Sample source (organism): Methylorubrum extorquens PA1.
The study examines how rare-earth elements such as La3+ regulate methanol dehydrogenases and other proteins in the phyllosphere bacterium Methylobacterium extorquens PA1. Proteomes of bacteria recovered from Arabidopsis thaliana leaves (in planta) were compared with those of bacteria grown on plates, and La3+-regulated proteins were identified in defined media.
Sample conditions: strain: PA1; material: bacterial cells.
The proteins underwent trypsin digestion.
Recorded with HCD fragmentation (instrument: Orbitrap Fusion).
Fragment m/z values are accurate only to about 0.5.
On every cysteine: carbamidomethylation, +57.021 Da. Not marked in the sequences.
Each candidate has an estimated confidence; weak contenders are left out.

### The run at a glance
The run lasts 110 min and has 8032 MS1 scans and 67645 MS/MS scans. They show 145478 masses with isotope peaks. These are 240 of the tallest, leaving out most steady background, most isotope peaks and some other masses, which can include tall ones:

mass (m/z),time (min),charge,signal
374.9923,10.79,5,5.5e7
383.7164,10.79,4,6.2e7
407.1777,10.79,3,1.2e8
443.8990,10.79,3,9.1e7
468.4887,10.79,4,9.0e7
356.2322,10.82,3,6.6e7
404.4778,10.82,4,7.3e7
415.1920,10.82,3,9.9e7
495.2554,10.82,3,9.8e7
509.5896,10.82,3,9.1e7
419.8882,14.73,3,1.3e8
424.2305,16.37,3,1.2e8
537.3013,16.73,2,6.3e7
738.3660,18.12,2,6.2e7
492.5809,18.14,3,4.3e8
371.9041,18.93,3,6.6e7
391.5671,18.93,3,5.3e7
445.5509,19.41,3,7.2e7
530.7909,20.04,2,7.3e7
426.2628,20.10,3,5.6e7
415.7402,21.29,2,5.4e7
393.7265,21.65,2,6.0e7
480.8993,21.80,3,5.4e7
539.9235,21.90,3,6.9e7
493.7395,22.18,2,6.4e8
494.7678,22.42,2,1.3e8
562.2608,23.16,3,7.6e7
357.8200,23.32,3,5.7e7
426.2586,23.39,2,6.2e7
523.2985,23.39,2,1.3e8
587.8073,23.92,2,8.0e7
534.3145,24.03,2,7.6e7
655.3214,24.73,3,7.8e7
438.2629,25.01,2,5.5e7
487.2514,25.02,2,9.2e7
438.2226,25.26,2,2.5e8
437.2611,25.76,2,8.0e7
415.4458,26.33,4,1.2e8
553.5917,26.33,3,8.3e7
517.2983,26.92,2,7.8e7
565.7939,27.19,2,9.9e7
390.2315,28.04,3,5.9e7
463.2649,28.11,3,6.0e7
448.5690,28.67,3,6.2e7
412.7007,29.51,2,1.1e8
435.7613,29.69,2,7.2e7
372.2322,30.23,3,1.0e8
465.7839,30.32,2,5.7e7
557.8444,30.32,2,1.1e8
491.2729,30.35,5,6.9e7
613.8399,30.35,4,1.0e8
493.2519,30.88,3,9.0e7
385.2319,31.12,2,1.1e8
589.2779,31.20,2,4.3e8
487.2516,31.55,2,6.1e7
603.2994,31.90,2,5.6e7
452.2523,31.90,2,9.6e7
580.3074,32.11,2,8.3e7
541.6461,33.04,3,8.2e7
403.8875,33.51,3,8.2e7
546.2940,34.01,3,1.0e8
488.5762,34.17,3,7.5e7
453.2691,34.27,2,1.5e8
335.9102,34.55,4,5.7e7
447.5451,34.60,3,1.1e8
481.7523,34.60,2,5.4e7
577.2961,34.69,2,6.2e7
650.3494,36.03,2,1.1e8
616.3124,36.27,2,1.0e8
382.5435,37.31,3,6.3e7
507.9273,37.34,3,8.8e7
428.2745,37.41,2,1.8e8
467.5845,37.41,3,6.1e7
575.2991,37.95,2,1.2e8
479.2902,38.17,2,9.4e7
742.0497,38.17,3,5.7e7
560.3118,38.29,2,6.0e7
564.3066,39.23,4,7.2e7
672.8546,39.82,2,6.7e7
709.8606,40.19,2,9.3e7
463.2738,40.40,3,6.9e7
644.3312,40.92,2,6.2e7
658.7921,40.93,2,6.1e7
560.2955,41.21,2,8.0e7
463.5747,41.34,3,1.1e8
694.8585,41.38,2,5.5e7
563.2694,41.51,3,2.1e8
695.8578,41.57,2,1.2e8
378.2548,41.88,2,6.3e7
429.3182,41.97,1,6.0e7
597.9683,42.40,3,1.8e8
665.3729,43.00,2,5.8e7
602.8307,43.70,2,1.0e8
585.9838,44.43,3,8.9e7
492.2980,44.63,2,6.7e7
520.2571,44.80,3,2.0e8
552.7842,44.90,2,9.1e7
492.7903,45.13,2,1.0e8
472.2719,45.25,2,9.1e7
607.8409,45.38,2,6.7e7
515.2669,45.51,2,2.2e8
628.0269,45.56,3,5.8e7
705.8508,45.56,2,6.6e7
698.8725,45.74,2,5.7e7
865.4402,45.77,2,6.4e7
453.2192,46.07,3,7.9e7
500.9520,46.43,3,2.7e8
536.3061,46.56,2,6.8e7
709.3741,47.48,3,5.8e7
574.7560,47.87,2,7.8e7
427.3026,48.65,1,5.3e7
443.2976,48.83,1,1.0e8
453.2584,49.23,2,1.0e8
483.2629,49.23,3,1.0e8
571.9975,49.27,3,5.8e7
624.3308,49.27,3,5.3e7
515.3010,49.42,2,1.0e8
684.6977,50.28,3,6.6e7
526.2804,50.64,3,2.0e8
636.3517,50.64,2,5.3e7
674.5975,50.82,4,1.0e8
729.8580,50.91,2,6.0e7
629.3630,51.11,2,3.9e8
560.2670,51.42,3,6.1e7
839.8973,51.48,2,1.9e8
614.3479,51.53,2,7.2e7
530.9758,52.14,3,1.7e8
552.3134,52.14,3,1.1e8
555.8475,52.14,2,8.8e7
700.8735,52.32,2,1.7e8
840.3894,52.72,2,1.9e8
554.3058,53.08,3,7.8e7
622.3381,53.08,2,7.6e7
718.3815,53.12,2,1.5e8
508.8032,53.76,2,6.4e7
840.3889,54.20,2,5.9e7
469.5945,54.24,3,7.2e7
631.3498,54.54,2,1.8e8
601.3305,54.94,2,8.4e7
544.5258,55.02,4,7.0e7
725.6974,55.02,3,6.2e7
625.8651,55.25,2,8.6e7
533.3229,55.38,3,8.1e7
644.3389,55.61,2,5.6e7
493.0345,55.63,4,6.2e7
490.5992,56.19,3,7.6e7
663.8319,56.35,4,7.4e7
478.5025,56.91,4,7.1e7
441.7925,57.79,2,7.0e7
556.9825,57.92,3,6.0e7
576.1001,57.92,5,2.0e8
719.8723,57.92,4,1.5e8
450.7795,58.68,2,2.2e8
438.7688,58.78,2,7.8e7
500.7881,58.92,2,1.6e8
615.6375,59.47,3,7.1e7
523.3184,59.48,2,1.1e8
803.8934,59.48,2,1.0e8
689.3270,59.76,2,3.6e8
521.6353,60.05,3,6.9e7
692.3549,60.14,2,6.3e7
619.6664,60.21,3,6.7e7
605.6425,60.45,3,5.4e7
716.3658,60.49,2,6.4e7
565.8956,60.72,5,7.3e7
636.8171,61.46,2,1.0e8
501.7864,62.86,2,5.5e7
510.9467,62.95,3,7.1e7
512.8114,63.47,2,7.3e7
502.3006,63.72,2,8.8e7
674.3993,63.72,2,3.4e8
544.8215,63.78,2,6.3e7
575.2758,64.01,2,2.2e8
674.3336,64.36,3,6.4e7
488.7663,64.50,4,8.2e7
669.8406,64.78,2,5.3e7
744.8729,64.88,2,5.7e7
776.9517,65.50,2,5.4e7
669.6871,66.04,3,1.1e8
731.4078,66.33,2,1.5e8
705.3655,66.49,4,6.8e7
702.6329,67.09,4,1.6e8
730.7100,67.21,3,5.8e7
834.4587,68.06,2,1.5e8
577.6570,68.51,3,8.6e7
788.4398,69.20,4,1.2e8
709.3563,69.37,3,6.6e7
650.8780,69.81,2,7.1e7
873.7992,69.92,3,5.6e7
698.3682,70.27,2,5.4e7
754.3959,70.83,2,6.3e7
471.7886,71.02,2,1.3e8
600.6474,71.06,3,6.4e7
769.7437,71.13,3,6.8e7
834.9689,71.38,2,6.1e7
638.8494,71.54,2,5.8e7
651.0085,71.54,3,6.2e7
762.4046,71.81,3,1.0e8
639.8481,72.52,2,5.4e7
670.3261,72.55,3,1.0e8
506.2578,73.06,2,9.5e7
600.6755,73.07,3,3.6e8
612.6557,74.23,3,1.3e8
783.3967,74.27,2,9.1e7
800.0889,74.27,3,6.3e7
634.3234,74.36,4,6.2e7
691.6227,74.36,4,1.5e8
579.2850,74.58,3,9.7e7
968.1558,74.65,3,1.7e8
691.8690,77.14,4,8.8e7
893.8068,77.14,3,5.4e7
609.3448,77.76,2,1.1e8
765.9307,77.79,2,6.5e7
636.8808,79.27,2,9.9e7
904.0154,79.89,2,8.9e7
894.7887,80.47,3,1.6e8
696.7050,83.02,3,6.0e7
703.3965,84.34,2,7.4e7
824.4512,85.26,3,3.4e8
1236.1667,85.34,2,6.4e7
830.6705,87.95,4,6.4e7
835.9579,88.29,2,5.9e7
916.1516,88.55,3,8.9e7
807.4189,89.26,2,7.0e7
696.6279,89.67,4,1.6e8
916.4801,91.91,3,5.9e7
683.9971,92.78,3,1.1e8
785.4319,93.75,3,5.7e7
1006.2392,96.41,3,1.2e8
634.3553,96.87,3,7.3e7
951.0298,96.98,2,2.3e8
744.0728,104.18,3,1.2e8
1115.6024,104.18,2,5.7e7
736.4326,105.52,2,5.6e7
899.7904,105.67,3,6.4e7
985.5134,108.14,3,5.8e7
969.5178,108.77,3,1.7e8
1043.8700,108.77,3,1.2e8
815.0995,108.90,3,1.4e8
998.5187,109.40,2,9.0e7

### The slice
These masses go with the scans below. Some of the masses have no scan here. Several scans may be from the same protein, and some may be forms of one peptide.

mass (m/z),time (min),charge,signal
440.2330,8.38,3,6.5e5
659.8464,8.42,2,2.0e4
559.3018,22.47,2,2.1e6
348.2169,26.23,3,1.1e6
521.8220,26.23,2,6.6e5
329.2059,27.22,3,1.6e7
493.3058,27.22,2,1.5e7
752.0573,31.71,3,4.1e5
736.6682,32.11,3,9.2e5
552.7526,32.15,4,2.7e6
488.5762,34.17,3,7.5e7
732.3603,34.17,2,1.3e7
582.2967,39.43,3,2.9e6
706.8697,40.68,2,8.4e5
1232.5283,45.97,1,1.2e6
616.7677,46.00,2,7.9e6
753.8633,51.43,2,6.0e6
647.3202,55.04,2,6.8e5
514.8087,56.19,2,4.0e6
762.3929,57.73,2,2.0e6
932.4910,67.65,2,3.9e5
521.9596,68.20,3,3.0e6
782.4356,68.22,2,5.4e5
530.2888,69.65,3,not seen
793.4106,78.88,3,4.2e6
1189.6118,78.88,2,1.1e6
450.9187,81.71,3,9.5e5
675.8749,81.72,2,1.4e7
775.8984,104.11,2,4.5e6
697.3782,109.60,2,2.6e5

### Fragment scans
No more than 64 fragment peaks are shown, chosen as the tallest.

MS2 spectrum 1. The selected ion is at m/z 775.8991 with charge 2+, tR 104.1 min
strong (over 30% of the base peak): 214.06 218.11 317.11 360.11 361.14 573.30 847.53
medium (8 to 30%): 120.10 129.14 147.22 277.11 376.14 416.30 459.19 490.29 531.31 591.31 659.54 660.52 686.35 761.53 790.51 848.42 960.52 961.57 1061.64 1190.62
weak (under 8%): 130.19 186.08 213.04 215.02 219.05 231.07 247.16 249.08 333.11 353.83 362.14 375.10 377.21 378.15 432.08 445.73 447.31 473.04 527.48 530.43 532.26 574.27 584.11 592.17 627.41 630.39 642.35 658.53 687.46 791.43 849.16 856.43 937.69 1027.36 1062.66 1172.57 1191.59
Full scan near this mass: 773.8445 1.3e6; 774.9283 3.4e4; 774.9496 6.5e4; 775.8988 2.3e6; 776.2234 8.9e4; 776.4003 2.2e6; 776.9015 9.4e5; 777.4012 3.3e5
Call: (+43.01)-AVFETLGMQDVVAK
Probability correct: 0.90
Source protein: Small ribosomal subunit protein uS5 (rpsE, A9W4S3, Methylorubrum extorquens)
Matched peaks: {"147.22": "y1", "218.11": "y2", "317.11": "y3", "416.30": "y4", "531.31": "y5", "659.54": "y6", "790.51": "y7", "847.53": "y8", "960.52": "y9", "1061.64": "y10", "1190.62": "y11", "214.06": "b2", "361.14": "b3", "490.29": "b4", "591.31": "b5", "761.53": "b7", "129.14": "y1-H2O", "642.35": "y6-NH3", "1172.57": "y11-H2O", "573.30": "b5-H2O", "686.35": "b6-H2O", "186.08": "a2", "333.11": "a3", "120.10": "imm(F)", "362.14": "b3+i", "532.26": "y5+i", "574.27": "b5-H2O+i", "592.17": "b5+i", "660.52": "y6+i", "687.46": "b6-H2O+i", "791.43": "y7+i", "848.42": "y8+i", "961.57": "y9+i", "1062.66": "y10+i", "1191.59": "y11+i"}

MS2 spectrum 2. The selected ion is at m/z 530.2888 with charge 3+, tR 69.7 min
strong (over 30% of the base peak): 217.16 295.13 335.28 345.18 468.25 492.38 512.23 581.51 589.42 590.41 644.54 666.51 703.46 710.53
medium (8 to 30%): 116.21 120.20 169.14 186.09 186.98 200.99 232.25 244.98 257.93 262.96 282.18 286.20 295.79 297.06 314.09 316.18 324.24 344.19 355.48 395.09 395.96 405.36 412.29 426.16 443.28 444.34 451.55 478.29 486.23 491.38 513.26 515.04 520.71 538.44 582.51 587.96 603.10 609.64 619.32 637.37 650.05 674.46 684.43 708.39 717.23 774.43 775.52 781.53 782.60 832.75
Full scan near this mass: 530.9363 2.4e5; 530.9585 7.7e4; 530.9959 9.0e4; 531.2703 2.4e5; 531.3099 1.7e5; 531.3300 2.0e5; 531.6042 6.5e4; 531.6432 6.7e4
Call: no confident match

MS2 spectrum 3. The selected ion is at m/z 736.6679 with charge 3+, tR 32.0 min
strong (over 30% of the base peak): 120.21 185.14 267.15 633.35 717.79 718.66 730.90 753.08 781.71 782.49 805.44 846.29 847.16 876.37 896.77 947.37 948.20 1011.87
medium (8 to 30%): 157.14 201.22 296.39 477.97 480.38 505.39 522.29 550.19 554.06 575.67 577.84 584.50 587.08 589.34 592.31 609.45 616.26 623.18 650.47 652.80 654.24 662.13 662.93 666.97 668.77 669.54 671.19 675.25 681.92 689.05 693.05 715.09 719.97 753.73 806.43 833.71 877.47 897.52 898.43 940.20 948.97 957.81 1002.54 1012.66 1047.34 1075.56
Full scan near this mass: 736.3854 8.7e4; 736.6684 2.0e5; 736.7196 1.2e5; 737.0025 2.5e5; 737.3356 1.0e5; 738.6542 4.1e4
Call: FFDDHKTNGAQAAGDQGLCR
Probability correct: 0.90
Source protein: Uncharacterized protein (BK022_23385, A0A1S1P0S4, Methylorubrum extorquens)
Matched peaks: {"505.39": "y4", "633.35": "y5", "805.44": "y7", "876.37": "y8", "947.37": "y9", "1075.56": "y10", "957.81": "y18(2+)", "662.13": "b5", "666.97": "b12(2+)", "157.14": "y1-H2O", "616.26": "y5-NH3", "267.15": "a2", "120.21": "imm(F)", "806.43": "y7+i", "877.47": "y8+i", "948.20": "y9+i"}

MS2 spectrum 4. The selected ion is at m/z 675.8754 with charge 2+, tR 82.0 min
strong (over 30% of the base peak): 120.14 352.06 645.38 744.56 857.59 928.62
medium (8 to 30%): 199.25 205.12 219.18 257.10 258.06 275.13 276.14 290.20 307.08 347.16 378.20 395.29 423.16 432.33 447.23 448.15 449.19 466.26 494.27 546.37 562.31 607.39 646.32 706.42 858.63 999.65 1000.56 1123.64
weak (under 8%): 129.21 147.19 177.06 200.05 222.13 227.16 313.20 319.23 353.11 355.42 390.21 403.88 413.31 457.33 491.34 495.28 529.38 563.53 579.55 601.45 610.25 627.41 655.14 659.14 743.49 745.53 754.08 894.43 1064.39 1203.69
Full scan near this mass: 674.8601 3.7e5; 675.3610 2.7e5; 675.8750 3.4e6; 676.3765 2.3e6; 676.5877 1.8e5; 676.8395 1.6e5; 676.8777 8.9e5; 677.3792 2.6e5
Call: FGFAALVVVGDQK
Probability correct: 0.99
Source protein: Small ribosomal subunit protein uS5 (rpsE, A9W4S3, Methylorubrum extorquens)
Matched peaks: {"147.19": "y1", "275.13": "y2", "390.21": "y3", "447.23": "y4", "546.37": "y5", "645.38": "y6", "744.56": "y7", "857.59": "y8", "928.62": "y9", "999.65": "y10", "1203.69": "y12", "205.12": "b2", "352.06": "b3", "423.16": "b4", "494.27": "b5", "607.39": "b6", "706.42": "b7", "129.21": "y1-H2O", "257.10": "y2-H2O", "529.38": "y5-NH3", "627.41": "y6-H2O", "491.34": "y10-H2O(2+)", "177.06": "a2", "395.29": "a4", "466.26": "a5", "353.11": "b3+i", "448.15": "y4+i", "495.28": "b5+i", "646.32": "y6+i", "745.53": "y7+i", "858.63": "y8+i", "1000.56": "y10+i"}

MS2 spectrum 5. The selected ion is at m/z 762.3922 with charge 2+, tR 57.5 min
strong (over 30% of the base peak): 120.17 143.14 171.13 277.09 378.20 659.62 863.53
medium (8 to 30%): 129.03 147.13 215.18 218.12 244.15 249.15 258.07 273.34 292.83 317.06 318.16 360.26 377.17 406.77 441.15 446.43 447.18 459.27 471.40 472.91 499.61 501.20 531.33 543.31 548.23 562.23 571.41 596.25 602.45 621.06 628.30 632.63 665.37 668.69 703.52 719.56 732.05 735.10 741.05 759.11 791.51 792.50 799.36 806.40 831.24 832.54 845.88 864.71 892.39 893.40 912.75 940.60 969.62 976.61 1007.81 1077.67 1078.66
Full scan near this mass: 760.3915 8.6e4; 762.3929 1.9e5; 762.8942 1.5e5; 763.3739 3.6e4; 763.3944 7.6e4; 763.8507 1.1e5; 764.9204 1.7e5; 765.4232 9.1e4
Relative to scan 1, the neutral mass is about 27.01 Da lighter. The peaks in common include that scan's y1, y2, y3, y5 and y6.
Call: AVFETLGM(+15.99)QDVVAK
Probability correct: 0.99
Source protein: Small ribosomal subunit protein uS5 (rpsE, A9W4S3, Methylorubrum extorquens)
Matched peaks: {"147.13": "y1", "218.12": "y2", "317.06": "y3", "531.33": "y5", "659.62": "y6", "806.40": "y7", "863.53": "y8", "976.61": "y9", "1077.67": "y10", "171.13": "b2", "318.16": "b3", "447.18": "b4", "548.23": "b5", "129.03": "y1-H2O", "143.14": "a2", "120.17": "imm(F)", "864.71": "y8+i", "1078.66": "y10+i"}

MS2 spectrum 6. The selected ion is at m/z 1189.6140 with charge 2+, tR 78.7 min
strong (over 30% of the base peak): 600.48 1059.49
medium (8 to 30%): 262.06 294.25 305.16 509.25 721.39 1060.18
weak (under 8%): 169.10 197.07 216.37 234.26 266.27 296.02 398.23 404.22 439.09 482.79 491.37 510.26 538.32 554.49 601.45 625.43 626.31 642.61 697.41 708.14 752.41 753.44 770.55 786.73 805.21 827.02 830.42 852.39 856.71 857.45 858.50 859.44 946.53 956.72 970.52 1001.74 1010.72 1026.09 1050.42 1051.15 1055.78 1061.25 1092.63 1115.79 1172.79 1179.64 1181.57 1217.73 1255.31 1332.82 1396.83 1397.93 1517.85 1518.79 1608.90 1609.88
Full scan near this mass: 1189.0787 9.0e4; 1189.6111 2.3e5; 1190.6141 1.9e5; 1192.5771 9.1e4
Call: FNPPVSQPDPQSQGLWPVVASK
Probability correct: 0.99
Source protein: Uncharacterized protein (BK022_23385, A0A1S1P0S4, Methylorubrum extorquens)
Matched peaks: {"305.16": "y3", "404.22": "y4", "600.48": "y6", "956.72": "y9", "1396.83": "y13", "1608.90": "y15", "805.21": "y15(2+)", "1010.72": "y19(2+)", "1059.49": "y20(2+)", "262.06": "b2", "770.55": "b7", "538.32": "b5-NH3", "625.43": "b6-NH3", "752.41": "b7-H2O", "753.44": "b7-NH3", "1179.64": "a11", "601.45": "y6+i", "1397.93": "y13+i"}

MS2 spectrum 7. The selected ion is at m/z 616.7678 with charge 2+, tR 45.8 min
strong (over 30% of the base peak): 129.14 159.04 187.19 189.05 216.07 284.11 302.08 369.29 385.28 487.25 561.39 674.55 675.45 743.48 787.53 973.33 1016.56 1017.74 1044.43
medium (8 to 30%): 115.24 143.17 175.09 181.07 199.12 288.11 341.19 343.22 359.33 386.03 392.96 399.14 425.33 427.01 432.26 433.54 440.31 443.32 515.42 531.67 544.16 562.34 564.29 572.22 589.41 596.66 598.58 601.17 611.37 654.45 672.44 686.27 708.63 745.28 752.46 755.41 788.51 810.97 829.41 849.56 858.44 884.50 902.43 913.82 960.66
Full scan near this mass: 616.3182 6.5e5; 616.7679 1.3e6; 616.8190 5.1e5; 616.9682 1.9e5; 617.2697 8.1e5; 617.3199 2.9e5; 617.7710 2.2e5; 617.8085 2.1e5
Call: DADPADTSEAAVA
Probability correct: 0.99
Source protein: Small ribosomal subunit protein uS5 (rpsE, A9W4S3, Methylorubrum extorquens)
Matched peaks: {"189.05": "y2", "187.19": "b2", "302.08": "b3", "399.14": "b4", "686.27": "b7", "902.43": "b9", "973.33": "b10", "1044.43": "b11", "284.11": "b3-H2O", "755.41": "b8-H2O", "159.04": "a2", "745.28": "y8-H2O or a8"}

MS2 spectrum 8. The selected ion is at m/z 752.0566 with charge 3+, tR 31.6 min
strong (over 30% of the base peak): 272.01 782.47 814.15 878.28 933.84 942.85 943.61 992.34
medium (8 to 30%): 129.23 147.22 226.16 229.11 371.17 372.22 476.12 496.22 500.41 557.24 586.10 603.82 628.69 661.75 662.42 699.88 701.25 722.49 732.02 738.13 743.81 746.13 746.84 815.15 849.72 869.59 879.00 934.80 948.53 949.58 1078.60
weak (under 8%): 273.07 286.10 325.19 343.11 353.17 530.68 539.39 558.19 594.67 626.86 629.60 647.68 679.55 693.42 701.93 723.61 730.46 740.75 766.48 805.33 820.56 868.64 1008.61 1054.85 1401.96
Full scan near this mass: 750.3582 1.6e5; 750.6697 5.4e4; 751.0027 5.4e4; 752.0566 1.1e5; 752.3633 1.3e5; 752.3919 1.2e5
Call: (+43.01)-DLVEGAPKPVKEGATKDEAEK
Probability correct: 0.70
Source protein: Large ribosomal subunit protein bL12 (rplL, A9W8N7, Methylorubrum extorquens), if the peptide is right
Matched peaks: {"147.22": "y1", "476.12": "y4", "820.56": "y7", "948.53": "y9", "814.15": "y15(2+)", "849.72": "y16(2+)", "878.28": "y17(2+)", "942.85": "y18(2+)", "628.69": "y18(3+)", "992.34": "y19(2+)", "661.75": "y19(3+)", "272.01": "b2", "371.17": "b3", "500.41": "b4", "557.24": "b5", "1054.85": "b20(2+)", "353.17": "b3-H2O", "343.11": "a3", "701.25": "y13(2+) or y6-H2O", "746.13": "precursor-H2O(3+)", "558.19": "b5+i", "949.58": "y9+i"}

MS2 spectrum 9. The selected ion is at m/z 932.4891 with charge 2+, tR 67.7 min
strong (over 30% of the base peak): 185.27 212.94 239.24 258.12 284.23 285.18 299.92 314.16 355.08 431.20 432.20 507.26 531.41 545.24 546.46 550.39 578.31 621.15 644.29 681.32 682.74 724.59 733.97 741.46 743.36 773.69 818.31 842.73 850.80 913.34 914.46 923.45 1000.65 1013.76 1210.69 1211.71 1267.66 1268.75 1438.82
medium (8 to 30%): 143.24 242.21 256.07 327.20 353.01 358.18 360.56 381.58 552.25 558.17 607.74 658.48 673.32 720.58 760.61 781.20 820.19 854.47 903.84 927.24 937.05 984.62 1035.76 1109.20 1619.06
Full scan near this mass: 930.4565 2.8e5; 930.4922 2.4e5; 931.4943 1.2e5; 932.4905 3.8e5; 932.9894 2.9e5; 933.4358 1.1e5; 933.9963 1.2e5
Call: IVAAAGNGPLSATYAGFAGR
Probability correct: 0.99
Source protein: Putative transcriptional regulator, GntR family (TK0001_1241, A0A2N9AKM1, Methylorubrum extorquens)
Matched peaks: {"507.26": "y5", "578.31": "y6", "741.46": "y7", "913.34": "y9", "1000.65": "y10", "1210.69": "y12", "1267.66": "y13", "1438.82": "y15", "212.94": "b2", "284.23": "b3", "355.08": "b4", "185.27": "a2", "256.07": "a3", "327.20": "a4", "923.45": "precursor-H2O(2+)", "1211.71": "y12+i", "1268.75": "y13+i"}

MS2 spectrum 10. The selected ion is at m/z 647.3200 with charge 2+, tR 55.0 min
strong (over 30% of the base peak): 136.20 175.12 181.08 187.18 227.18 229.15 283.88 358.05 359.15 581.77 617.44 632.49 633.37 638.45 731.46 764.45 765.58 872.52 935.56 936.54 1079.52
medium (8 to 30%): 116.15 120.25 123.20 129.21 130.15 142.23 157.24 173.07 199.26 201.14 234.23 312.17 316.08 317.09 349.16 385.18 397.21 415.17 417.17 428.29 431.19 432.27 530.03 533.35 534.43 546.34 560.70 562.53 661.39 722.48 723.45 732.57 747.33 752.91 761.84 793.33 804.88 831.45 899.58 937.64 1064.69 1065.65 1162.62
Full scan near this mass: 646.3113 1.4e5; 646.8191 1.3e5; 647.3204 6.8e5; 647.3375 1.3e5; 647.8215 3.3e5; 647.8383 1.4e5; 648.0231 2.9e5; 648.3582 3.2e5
Call: ITDEAFAEIER
Probability correct: 0.95
Source protein: Putative transcriptional regulator, GntR family (TK0001_1241, A0A2N9AKM1, Methylorubrum extorquens)
Matched peaks: {"175.12": "y1", "417.17": "y3", "546.34": "y4", "617.44": "y5", "764.45": "y6", "1079.52": "y9", "747.33": "y6-NH3", "1162.62": "y10-H2O", "312.17": "b3-H2O", "187.18": "a2", "431.19": "a4", "638.45": "precursor-H2O(2+)", "120.25": "imm(F)"}

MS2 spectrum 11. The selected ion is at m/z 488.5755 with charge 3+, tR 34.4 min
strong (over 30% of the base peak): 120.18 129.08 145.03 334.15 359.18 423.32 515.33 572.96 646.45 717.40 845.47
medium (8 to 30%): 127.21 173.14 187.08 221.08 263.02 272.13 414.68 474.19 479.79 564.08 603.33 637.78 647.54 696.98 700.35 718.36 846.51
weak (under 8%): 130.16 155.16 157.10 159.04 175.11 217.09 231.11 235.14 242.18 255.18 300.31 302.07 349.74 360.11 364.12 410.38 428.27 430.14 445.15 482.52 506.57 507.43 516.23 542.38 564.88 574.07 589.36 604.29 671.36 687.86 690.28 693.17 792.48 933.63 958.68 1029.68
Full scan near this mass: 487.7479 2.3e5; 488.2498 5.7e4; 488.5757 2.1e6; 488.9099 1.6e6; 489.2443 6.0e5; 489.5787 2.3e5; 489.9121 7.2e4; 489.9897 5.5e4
Call: ATFDALKNEDSPR
Probability correct: 0.99
Source protein: Small ribosomal subunit protein uS5 (rpsE, A9W4S3, Methylorubrum extorquens)
Matched peaks: {"175.11": "y1", "272.13": "y2", "474.19": "y4", "603.33": "y5", "717.40": "y6", "845.47": "y7", "423.32": "y7(2+)", "958.68": "y8", "479.79": "y8(2+)", "1029.68": "y9", "515.33": "y9(2+)", "572.96": "y10(2+)", "646.45": "y11(2+)", "696.98": "y12(2+)", "173.14": "b2", "157.10": "y1-H2O", "255.18": "y2-NH3", "700.35": "y6-NH3", "155.16": "b2-H2O", "145.03": "a2", "359.18": "y3 or y6(2+)", "120.18": "imm(F)", "604.29": "y5+i", "718.36": "y6+i", "846.51": "y7+i"}

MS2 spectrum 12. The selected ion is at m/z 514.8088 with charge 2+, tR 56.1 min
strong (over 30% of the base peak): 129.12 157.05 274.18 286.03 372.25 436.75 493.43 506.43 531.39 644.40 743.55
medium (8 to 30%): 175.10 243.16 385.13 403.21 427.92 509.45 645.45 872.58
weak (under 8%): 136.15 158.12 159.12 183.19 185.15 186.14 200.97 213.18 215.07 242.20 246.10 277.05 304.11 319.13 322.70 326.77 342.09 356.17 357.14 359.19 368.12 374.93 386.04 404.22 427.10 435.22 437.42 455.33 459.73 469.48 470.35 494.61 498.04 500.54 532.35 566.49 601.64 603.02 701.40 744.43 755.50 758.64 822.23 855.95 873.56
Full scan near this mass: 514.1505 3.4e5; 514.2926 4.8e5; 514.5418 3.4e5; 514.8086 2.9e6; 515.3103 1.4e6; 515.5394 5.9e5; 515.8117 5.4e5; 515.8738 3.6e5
Call: (+43.01)-IEVIKEVR
Probability correct: 0.90
Source protein: Large ribosomal subunit protein bL12 (rplL, A9W8N7, Methylorubrum extorquens)
Matched peaks: {"175.10": "y1", "274.18": "y2", "403.21": "y3", "531.39": "y4", "644.40": "y5", "743.55": "y6", "372.25": "y6(2+)", "872.58": "y7", "436.75": "y7(2+)", "157.05": "b1", "286.03": "b2", "385.13": "b3", "755.50": "b6", "129.12": "a1", "357.14": "a3", "427.92": "b7(2+) or y7-H2O(2+)", "532.35": "y4+i", "645.45": "y5+i", "744.43": "y6+i", "873.56": "y7+i"}

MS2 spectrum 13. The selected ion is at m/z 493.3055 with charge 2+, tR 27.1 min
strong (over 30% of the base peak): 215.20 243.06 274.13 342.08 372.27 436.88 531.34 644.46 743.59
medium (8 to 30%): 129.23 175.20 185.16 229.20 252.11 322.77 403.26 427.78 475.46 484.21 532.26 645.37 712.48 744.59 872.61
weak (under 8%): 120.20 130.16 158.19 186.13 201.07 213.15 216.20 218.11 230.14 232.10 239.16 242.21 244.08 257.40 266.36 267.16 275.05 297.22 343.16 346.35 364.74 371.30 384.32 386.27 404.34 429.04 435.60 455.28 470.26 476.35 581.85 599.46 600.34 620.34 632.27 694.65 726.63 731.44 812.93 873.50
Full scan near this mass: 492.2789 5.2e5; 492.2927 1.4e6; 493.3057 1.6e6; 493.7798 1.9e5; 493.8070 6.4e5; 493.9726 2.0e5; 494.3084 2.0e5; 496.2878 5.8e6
Compared with scan 12, this peptide measures about 43.01 Da lighter. The peaks in common include that scan's y2, y3, y4, y5, y6, y6(2+), y7 and y7(2+). Shifted by that mass: scan 12's b2 to 243.06, b3 to 342.08, b6 to 712.48.
Call: IEVIKEVR
Probability correct: 0.99
Source protein: Large ribosomal subunit protein bL12 (rplL, A9W8N7, Methylorubrum extorquens)
Matched peaks: {"175.20": "y1", "274.13": "y2", "403.26": "y3", "531.34": "y4", "644.46": "y5", "322.77": "y5(2+)", "743.59": "y6", "372.27": "y6(2+)", "872.61": "y7", "436.88": "y7(2+)", "243.06": "b2", "342.08": "b3", "455.28": "b4", "712.48": "b6", "158.19": "y1-NH3", "386.27": "y3-NH3", "427.78": "y7-H2O(2+)", "215.20": "a2", "484.21": "precursor-H2O(2+)", "404.34": "y3+i", "532.26": "y4+i", "645.37": "y5+i", "744.59": "y6+i", "873.50": "y7+i"}

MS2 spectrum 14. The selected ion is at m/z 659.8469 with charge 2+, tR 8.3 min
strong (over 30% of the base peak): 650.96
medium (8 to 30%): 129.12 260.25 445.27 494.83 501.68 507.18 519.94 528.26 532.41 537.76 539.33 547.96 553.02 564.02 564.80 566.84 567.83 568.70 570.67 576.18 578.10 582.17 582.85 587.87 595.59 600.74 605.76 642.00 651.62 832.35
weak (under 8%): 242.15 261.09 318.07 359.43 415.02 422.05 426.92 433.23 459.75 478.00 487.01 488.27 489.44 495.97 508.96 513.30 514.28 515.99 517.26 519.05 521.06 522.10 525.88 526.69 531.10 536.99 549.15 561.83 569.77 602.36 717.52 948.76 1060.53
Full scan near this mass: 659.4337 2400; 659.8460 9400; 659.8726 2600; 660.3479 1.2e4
Call: EGATKDEAEKLK
Probability correct: 0.99
Source protein: Large ribosomal subunit protein bL12 (rplL, A9W8N7, Methylorubrum extorquens)
Matched peaks: {"260.25": "y2", "517.26": "y4", "717.52": "y6", "832.35": "y7", "566.84": "y10(2+)", "595.59": "y11(2+)", "602.36": "b6", "129.12": "y1-H2O", "242.15": "y2-H2O", "650.96": "precursor-H2O(2+)"}

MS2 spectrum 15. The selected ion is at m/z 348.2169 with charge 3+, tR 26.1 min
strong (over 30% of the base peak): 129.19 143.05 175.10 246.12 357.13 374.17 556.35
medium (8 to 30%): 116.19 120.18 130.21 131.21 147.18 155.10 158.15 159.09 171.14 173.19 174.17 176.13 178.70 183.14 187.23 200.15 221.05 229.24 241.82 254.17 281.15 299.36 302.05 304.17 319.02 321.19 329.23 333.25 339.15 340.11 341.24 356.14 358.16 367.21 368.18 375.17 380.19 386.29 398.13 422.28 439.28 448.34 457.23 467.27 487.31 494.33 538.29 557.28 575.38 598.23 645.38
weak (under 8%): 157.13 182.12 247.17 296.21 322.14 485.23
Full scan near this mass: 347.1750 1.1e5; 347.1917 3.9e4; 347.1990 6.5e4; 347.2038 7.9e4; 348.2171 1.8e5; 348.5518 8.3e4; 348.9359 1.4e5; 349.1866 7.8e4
Call: GLKVSALQAR
Probability correct: 0.99
Source protein: Small ribosomal subunit protein uS5 (rpsE, A9W4S3, Methylorubrum extorquens)
Matched peaks: {"175.10": "y1", "246.12": "y2", "374.17": "y3", "487.31": "y4", "645.38": "y6", "171.14": "b2", "485.23": "b5", "556.35": "b6", "157.13": "y1-H2O", "356.14": "y3-H2O", "357.13": "y3-NH3", "281.15": "b3-H2O", "143.05": "a2", "375.17": "y3+i", "557.28": "b6+i"}

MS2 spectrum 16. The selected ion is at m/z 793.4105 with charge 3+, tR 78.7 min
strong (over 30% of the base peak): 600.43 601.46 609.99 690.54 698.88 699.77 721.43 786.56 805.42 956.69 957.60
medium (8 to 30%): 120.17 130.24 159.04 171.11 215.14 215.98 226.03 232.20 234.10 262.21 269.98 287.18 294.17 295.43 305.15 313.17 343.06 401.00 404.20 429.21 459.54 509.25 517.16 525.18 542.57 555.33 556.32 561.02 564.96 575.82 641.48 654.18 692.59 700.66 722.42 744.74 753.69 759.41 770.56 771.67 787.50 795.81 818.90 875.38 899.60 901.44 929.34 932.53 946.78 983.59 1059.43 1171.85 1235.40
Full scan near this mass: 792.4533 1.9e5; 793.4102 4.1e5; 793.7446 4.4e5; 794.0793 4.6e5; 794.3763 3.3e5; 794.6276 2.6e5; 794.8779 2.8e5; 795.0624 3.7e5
The same neutral mass as scan 6, at another charge and at about the same time. Shared peaks include that scan's b2, b7, y3, y4, y6, y9 and y20(2+).
Call: FNPPVSQPDPQSQGLWPVVASK
Probability correct: 0.99
Source protein: Uncharacterized protein (BK022_23385, A0A1S1P0S4, Methylorubrum extorquens)
Matched peaks: {"234.10": "y2", "305.15": "y3", "404.20": "y4", "600.43": "y6", "786.56": "y7", "899.60": "y8", "956.69": "y9", "1171.85": "y11", "698.88": "y13(2+)", "1059.43": "y20(2+)", "262.21": "b2", "555.33": "b5", "770.56": "b7", "287.18": "y3-H2O", "120.17": "imm(F)", "159.04": "imm(W)", "601.46": "y6+i", "787.50": "y7+i"}

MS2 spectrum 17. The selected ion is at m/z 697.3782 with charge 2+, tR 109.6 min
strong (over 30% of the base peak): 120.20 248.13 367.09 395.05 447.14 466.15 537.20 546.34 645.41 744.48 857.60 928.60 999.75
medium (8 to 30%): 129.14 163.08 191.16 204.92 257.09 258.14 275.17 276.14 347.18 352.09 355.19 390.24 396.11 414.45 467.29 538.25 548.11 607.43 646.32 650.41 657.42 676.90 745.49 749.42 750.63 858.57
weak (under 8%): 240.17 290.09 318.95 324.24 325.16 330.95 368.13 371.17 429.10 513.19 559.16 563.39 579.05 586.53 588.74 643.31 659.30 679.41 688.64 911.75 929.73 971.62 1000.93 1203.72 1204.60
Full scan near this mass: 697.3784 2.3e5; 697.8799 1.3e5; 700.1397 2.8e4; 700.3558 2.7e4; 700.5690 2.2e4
Relative to scan 4, the neutral mass is about 43.01 Da heavier. Recurring here: that scan's y4, y5, y6, y7, y8, y9, y10 and y12. Moved by the same mass: that scan's b2 to 248.13, b3 to 395.05, b4 to 466.15, b5 to 537.20, b6 to 650.41.
Call: (+43.01)-FGFAALVVVGDQK
Probability correct: 0.90
Source protein: Small ribosomal subunit protein uS5 (rpsE, A9W4S3, Methylorubrum extorquens)
Matched peaks: {"275.17": "y2", "390.24": "y3", "447.14": "y4", "546.34": "y5", "645.41": "y6", "744.48": "y7", "857.60": "y8", "928.60": "y9", "999.75": "y10", "1203.72": "y12", "191.16": "b1", "248.13": "b2", "395.05": "b3", "466.15": "b4", "537.20": "b5", "650.41": "b6", "749.42": "b7", "129.14": "y1-H2O", "258.14": "y2-NH3", "163.08": "a1", "367.09": "a3", "688.64": "precursor-H2O(2+)", "120.20": "imm(F)", "396.11": "b3+i", "467.29": "b4+i", "538.25": "b5+i", "646.32": "y6+i", "745.49": "y7+i", "858.57": "y8+i", "929.73": "y9+i", "1000.93": "y10+i", "1204.60": "y12+i"}

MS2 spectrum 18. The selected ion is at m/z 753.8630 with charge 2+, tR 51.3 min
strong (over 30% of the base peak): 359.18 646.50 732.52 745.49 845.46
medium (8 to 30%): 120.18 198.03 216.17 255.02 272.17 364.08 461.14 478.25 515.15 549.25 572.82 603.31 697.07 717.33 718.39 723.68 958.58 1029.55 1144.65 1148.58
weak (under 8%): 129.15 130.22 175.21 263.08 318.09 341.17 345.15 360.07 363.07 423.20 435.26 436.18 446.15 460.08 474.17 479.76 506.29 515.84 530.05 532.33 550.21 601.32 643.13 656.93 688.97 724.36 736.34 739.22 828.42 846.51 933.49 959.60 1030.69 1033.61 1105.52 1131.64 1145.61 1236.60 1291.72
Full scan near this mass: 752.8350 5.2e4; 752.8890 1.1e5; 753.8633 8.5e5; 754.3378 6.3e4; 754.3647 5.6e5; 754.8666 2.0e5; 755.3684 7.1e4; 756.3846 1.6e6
Relative to scan 11, the neutral mass is about 43.01 Da heavier. Shared peaks include scan 11's y7, y7(2+), y8, y8(2+), y9, y10(2+), y11(2+) and y12(2+). Moved by the same mass: that scan's b2 to 216.17.
Call: (+43.01)-ATFDALKNEDSPR
Probability correct: 0.50
Source protein: Small ribosomal subunit protein uS5 (rpsE, A9W4S3, Methylorubrum extorquens), if the peptide is right
Matched peaks: {"175.21": "y1", "272.17": "y2", "359.18": "y3", "474.17": "y4", "603.31": "y5", "717.33": "y6", "845.46": "y7", "423.20": "y7(2+)", "958.58": "y8", "479.76": "y8(2+)", "1029.55": "y9", "1144.65": "y10", "572.82": "y10(2+)", "1291.72": "y11", "646.50": "y11(2+)", "697.07": "y12(2+)", "216.17": "b2", "363.07": "b3", "478.25": "b4", "549.25": "b5", "1033.61": "b9", "1148.58": "b10", "341.17": "y3-H2O", "828.42": "y7-NH3", "198.03": "b2-H2O", "345.15": "b3-H2O", "460.08": "b4-H2O", "1131.64": "b10-NH3", "120.18": "imm(F)", "360.07": "y3+i", "550.21": "b5+i", "718.39": "y6+i", "846.51": "y7+i", "959.60": "y8+i", "1030.69": "y9+i", "1145.61": "y10+i"}

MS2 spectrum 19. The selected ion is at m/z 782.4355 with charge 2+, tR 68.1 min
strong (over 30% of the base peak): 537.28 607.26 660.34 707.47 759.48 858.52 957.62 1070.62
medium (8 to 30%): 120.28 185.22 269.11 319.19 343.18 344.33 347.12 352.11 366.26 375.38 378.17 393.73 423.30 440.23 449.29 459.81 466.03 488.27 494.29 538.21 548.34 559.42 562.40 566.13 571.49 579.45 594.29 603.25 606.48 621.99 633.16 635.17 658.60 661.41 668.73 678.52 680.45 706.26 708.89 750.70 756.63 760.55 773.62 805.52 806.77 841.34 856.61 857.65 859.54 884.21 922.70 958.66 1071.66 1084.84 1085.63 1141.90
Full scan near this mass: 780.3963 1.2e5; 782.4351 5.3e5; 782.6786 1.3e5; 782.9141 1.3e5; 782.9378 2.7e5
Compared with scan 4, this peptide measures about 213.12 Da heavier. Shared peaks include scan 4's b3, b4, b5, b6 and b7. Shifted by that mass: scan 4's y2 to 488.27 (y4 here), y3 to 603.25 (y5 here), y4 to 660.34 (y6 here), y5 to 759.48 (y7 here), y6 to 858.52 (y8 here).
Call: FGFAALVVVGDQKGR
Probability correct: 0.99
Source protein: Small ribosomal subunit protein uS5 (rpsE, A9W4S3, Methylorubrum extorquens)
Matched peaks: {"488.27": "y4", "603.25": "y5", "660.34": "y6", "759.48": "y7", "858.52": "y8", "957.62": "y9", "1070.62": "y10", "571.49": "y11(2+)", "680.45": "y13(2+)", "708.89": "y14(2+)", "352.11": "b3", "423.30": "b4", "494.29": "b5", "607.26": "b6", "706.26": "b7", "805.52": "b8", "343.18": "y3-NH3", "773.62": "precursor-H2O(2+)", "661.41": "y6+i", "760.55": "y7+i", "859.54": "y8+i", "958.66": "y9+i", "1071.66": "y10+i"}

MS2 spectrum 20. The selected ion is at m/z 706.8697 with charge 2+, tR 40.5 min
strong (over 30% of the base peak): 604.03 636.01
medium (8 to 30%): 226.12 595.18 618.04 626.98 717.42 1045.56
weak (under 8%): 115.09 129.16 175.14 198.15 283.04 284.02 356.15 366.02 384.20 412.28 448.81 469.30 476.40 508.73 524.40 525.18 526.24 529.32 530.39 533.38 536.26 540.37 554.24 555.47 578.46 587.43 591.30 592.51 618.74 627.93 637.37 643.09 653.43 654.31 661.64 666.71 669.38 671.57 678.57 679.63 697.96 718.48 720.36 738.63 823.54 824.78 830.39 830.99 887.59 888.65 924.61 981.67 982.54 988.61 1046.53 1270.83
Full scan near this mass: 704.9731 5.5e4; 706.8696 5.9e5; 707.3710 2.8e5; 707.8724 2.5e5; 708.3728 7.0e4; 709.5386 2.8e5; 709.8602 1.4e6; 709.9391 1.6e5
Call: AAPQGTGIIAGGPM(+15.99)R
Probability correct: 0.99
Source protein: Small ribosomal subunit protein uS5 (rpsE, A9W4S3, Methylorubrum extorquens)
Matched peaks: {"175.14": "y1", "476.40": "y4", "533.38": "y5", "604.03": "y6", "717.42": "y7", "830.39": "y8", "887.59": "y9", "988.61": "y10", "1045.56": "y11", "1270.83": "y13", "636.01": "y13(2+)", "671.57": "y14(2+)", "526.24": "b6", "626.98": "y13-H2O(2+)", "115.09": "a2", "697.96": "precursor-H2O(2+)", "718.48": "y7+i", "888.65": "y9+i", "1046.53": "y11+i"}

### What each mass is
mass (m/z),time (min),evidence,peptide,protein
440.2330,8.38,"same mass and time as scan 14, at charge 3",EGATKDEAEKLK,rplL
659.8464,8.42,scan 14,EGATKDEAEKLK,rplL
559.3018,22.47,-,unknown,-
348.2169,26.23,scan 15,GLKVSALQAR,rpsE
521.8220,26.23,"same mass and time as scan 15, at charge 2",GLKVSALQAR,rpsE
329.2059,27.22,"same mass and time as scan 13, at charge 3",IEVIKEVR,rplL
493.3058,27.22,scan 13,IEVIKEVR,rplL
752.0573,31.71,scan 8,(+43.01)-DLVEGAPKPVKEGATKDEAEK (uncertain),"rplL, if the peptide is right"
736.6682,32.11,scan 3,FFDDHKTNGAQAAGDQGLCR,Uncharacterized protein (A0A1S1P0S4)
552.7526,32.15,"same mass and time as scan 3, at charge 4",FFDDHKTNGAQAAGDQGLCR,Uncharacterized protein (A0A1S1P0S4)
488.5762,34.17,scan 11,ATFDALKNEDSPR,rpsE
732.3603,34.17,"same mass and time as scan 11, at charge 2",ATFDALKNEDSPR,rpsE
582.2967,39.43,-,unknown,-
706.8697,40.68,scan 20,AAPQGTGIIAGGPM(+15.99)R,rpsE
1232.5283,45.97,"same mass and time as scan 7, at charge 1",DADPADTSEAAVA,rpsE
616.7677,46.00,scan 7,DADPADTSEAAVA,rpsE
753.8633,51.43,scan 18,(+43.01)-ATFDALKNEDSPR (uncertain),"rpsE, if the peptide is right"
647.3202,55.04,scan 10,ITDEAFAEIER,"Putative transcriptional regulator, GntR family (A0A2N9AKM1)"
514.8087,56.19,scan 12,(+43.01)-IEVIKEVR,rplL
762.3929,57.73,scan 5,AVFETLGM(+15.99)QDVVAK,rpsE
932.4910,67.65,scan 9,IVAAAGNGPLSATYAGFAGR,"Putative transcriptional regulator, GntR family (A0A2N9AKM1)"
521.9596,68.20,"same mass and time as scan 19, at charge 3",FGFAALVVVGDQKGR,rpsE
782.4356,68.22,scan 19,FGFAALVVVGDQKGR,rpsE
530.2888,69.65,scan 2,unknown,-
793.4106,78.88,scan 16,FNPPVSQPDPQSQGLWPVVASK,Uncharacterized protein (A0A1S1P0S4)
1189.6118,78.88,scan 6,FNPPVSQPDPQSQGLWPVVASK,Uncharacterized protein (A0A1S1P0S4)
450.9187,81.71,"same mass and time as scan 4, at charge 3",FGFAALVVVGDQK,rpsE
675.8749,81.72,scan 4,FGFAALVVVGDQK,rpsE
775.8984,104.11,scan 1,(+43.01)-AVFETLGMQDVVAK,rpsE
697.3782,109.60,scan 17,(+43.01)-FGFAALVVVGDQK,rpsE

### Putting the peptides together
- Scans 1, 4, 5, 7, 11, 15, 17, 19 and 20: 7 peptides of Small ribosomal subunit protein uS5 (rpsE, A9W4S3, Methylorubrum extorquens). These scans cover residues 40-54, 108-136, 149-161, 168-177 and 180-192 of its 192 residues. Scan 18 may belong here too.
- Scans 3, 6 and 16: 2 peptides of Uncharacterized protein (BK022_23385, A0A1S1P0S4, Methylorubrum extorquens). These scans cover residues 14-55 of its 69 residues.
- Scans 9 and 10: 2 peptides of Putative transcriptional regulator, GntR family (TK0001_1241, A0A2N9AKM1, Methylorubrum extorquens). These scans cover residues 48-58 and 86-105 of its 178 residues.
- Scans 12, 13 and 14: 2 peptides of Large ribosomal subunit protein bL12 (rplL, A9W8N7, Methylorubrum extorquens). These scans cover residues 71-78 and 101-112 of its 125 residues. Scan 8 may belong here too.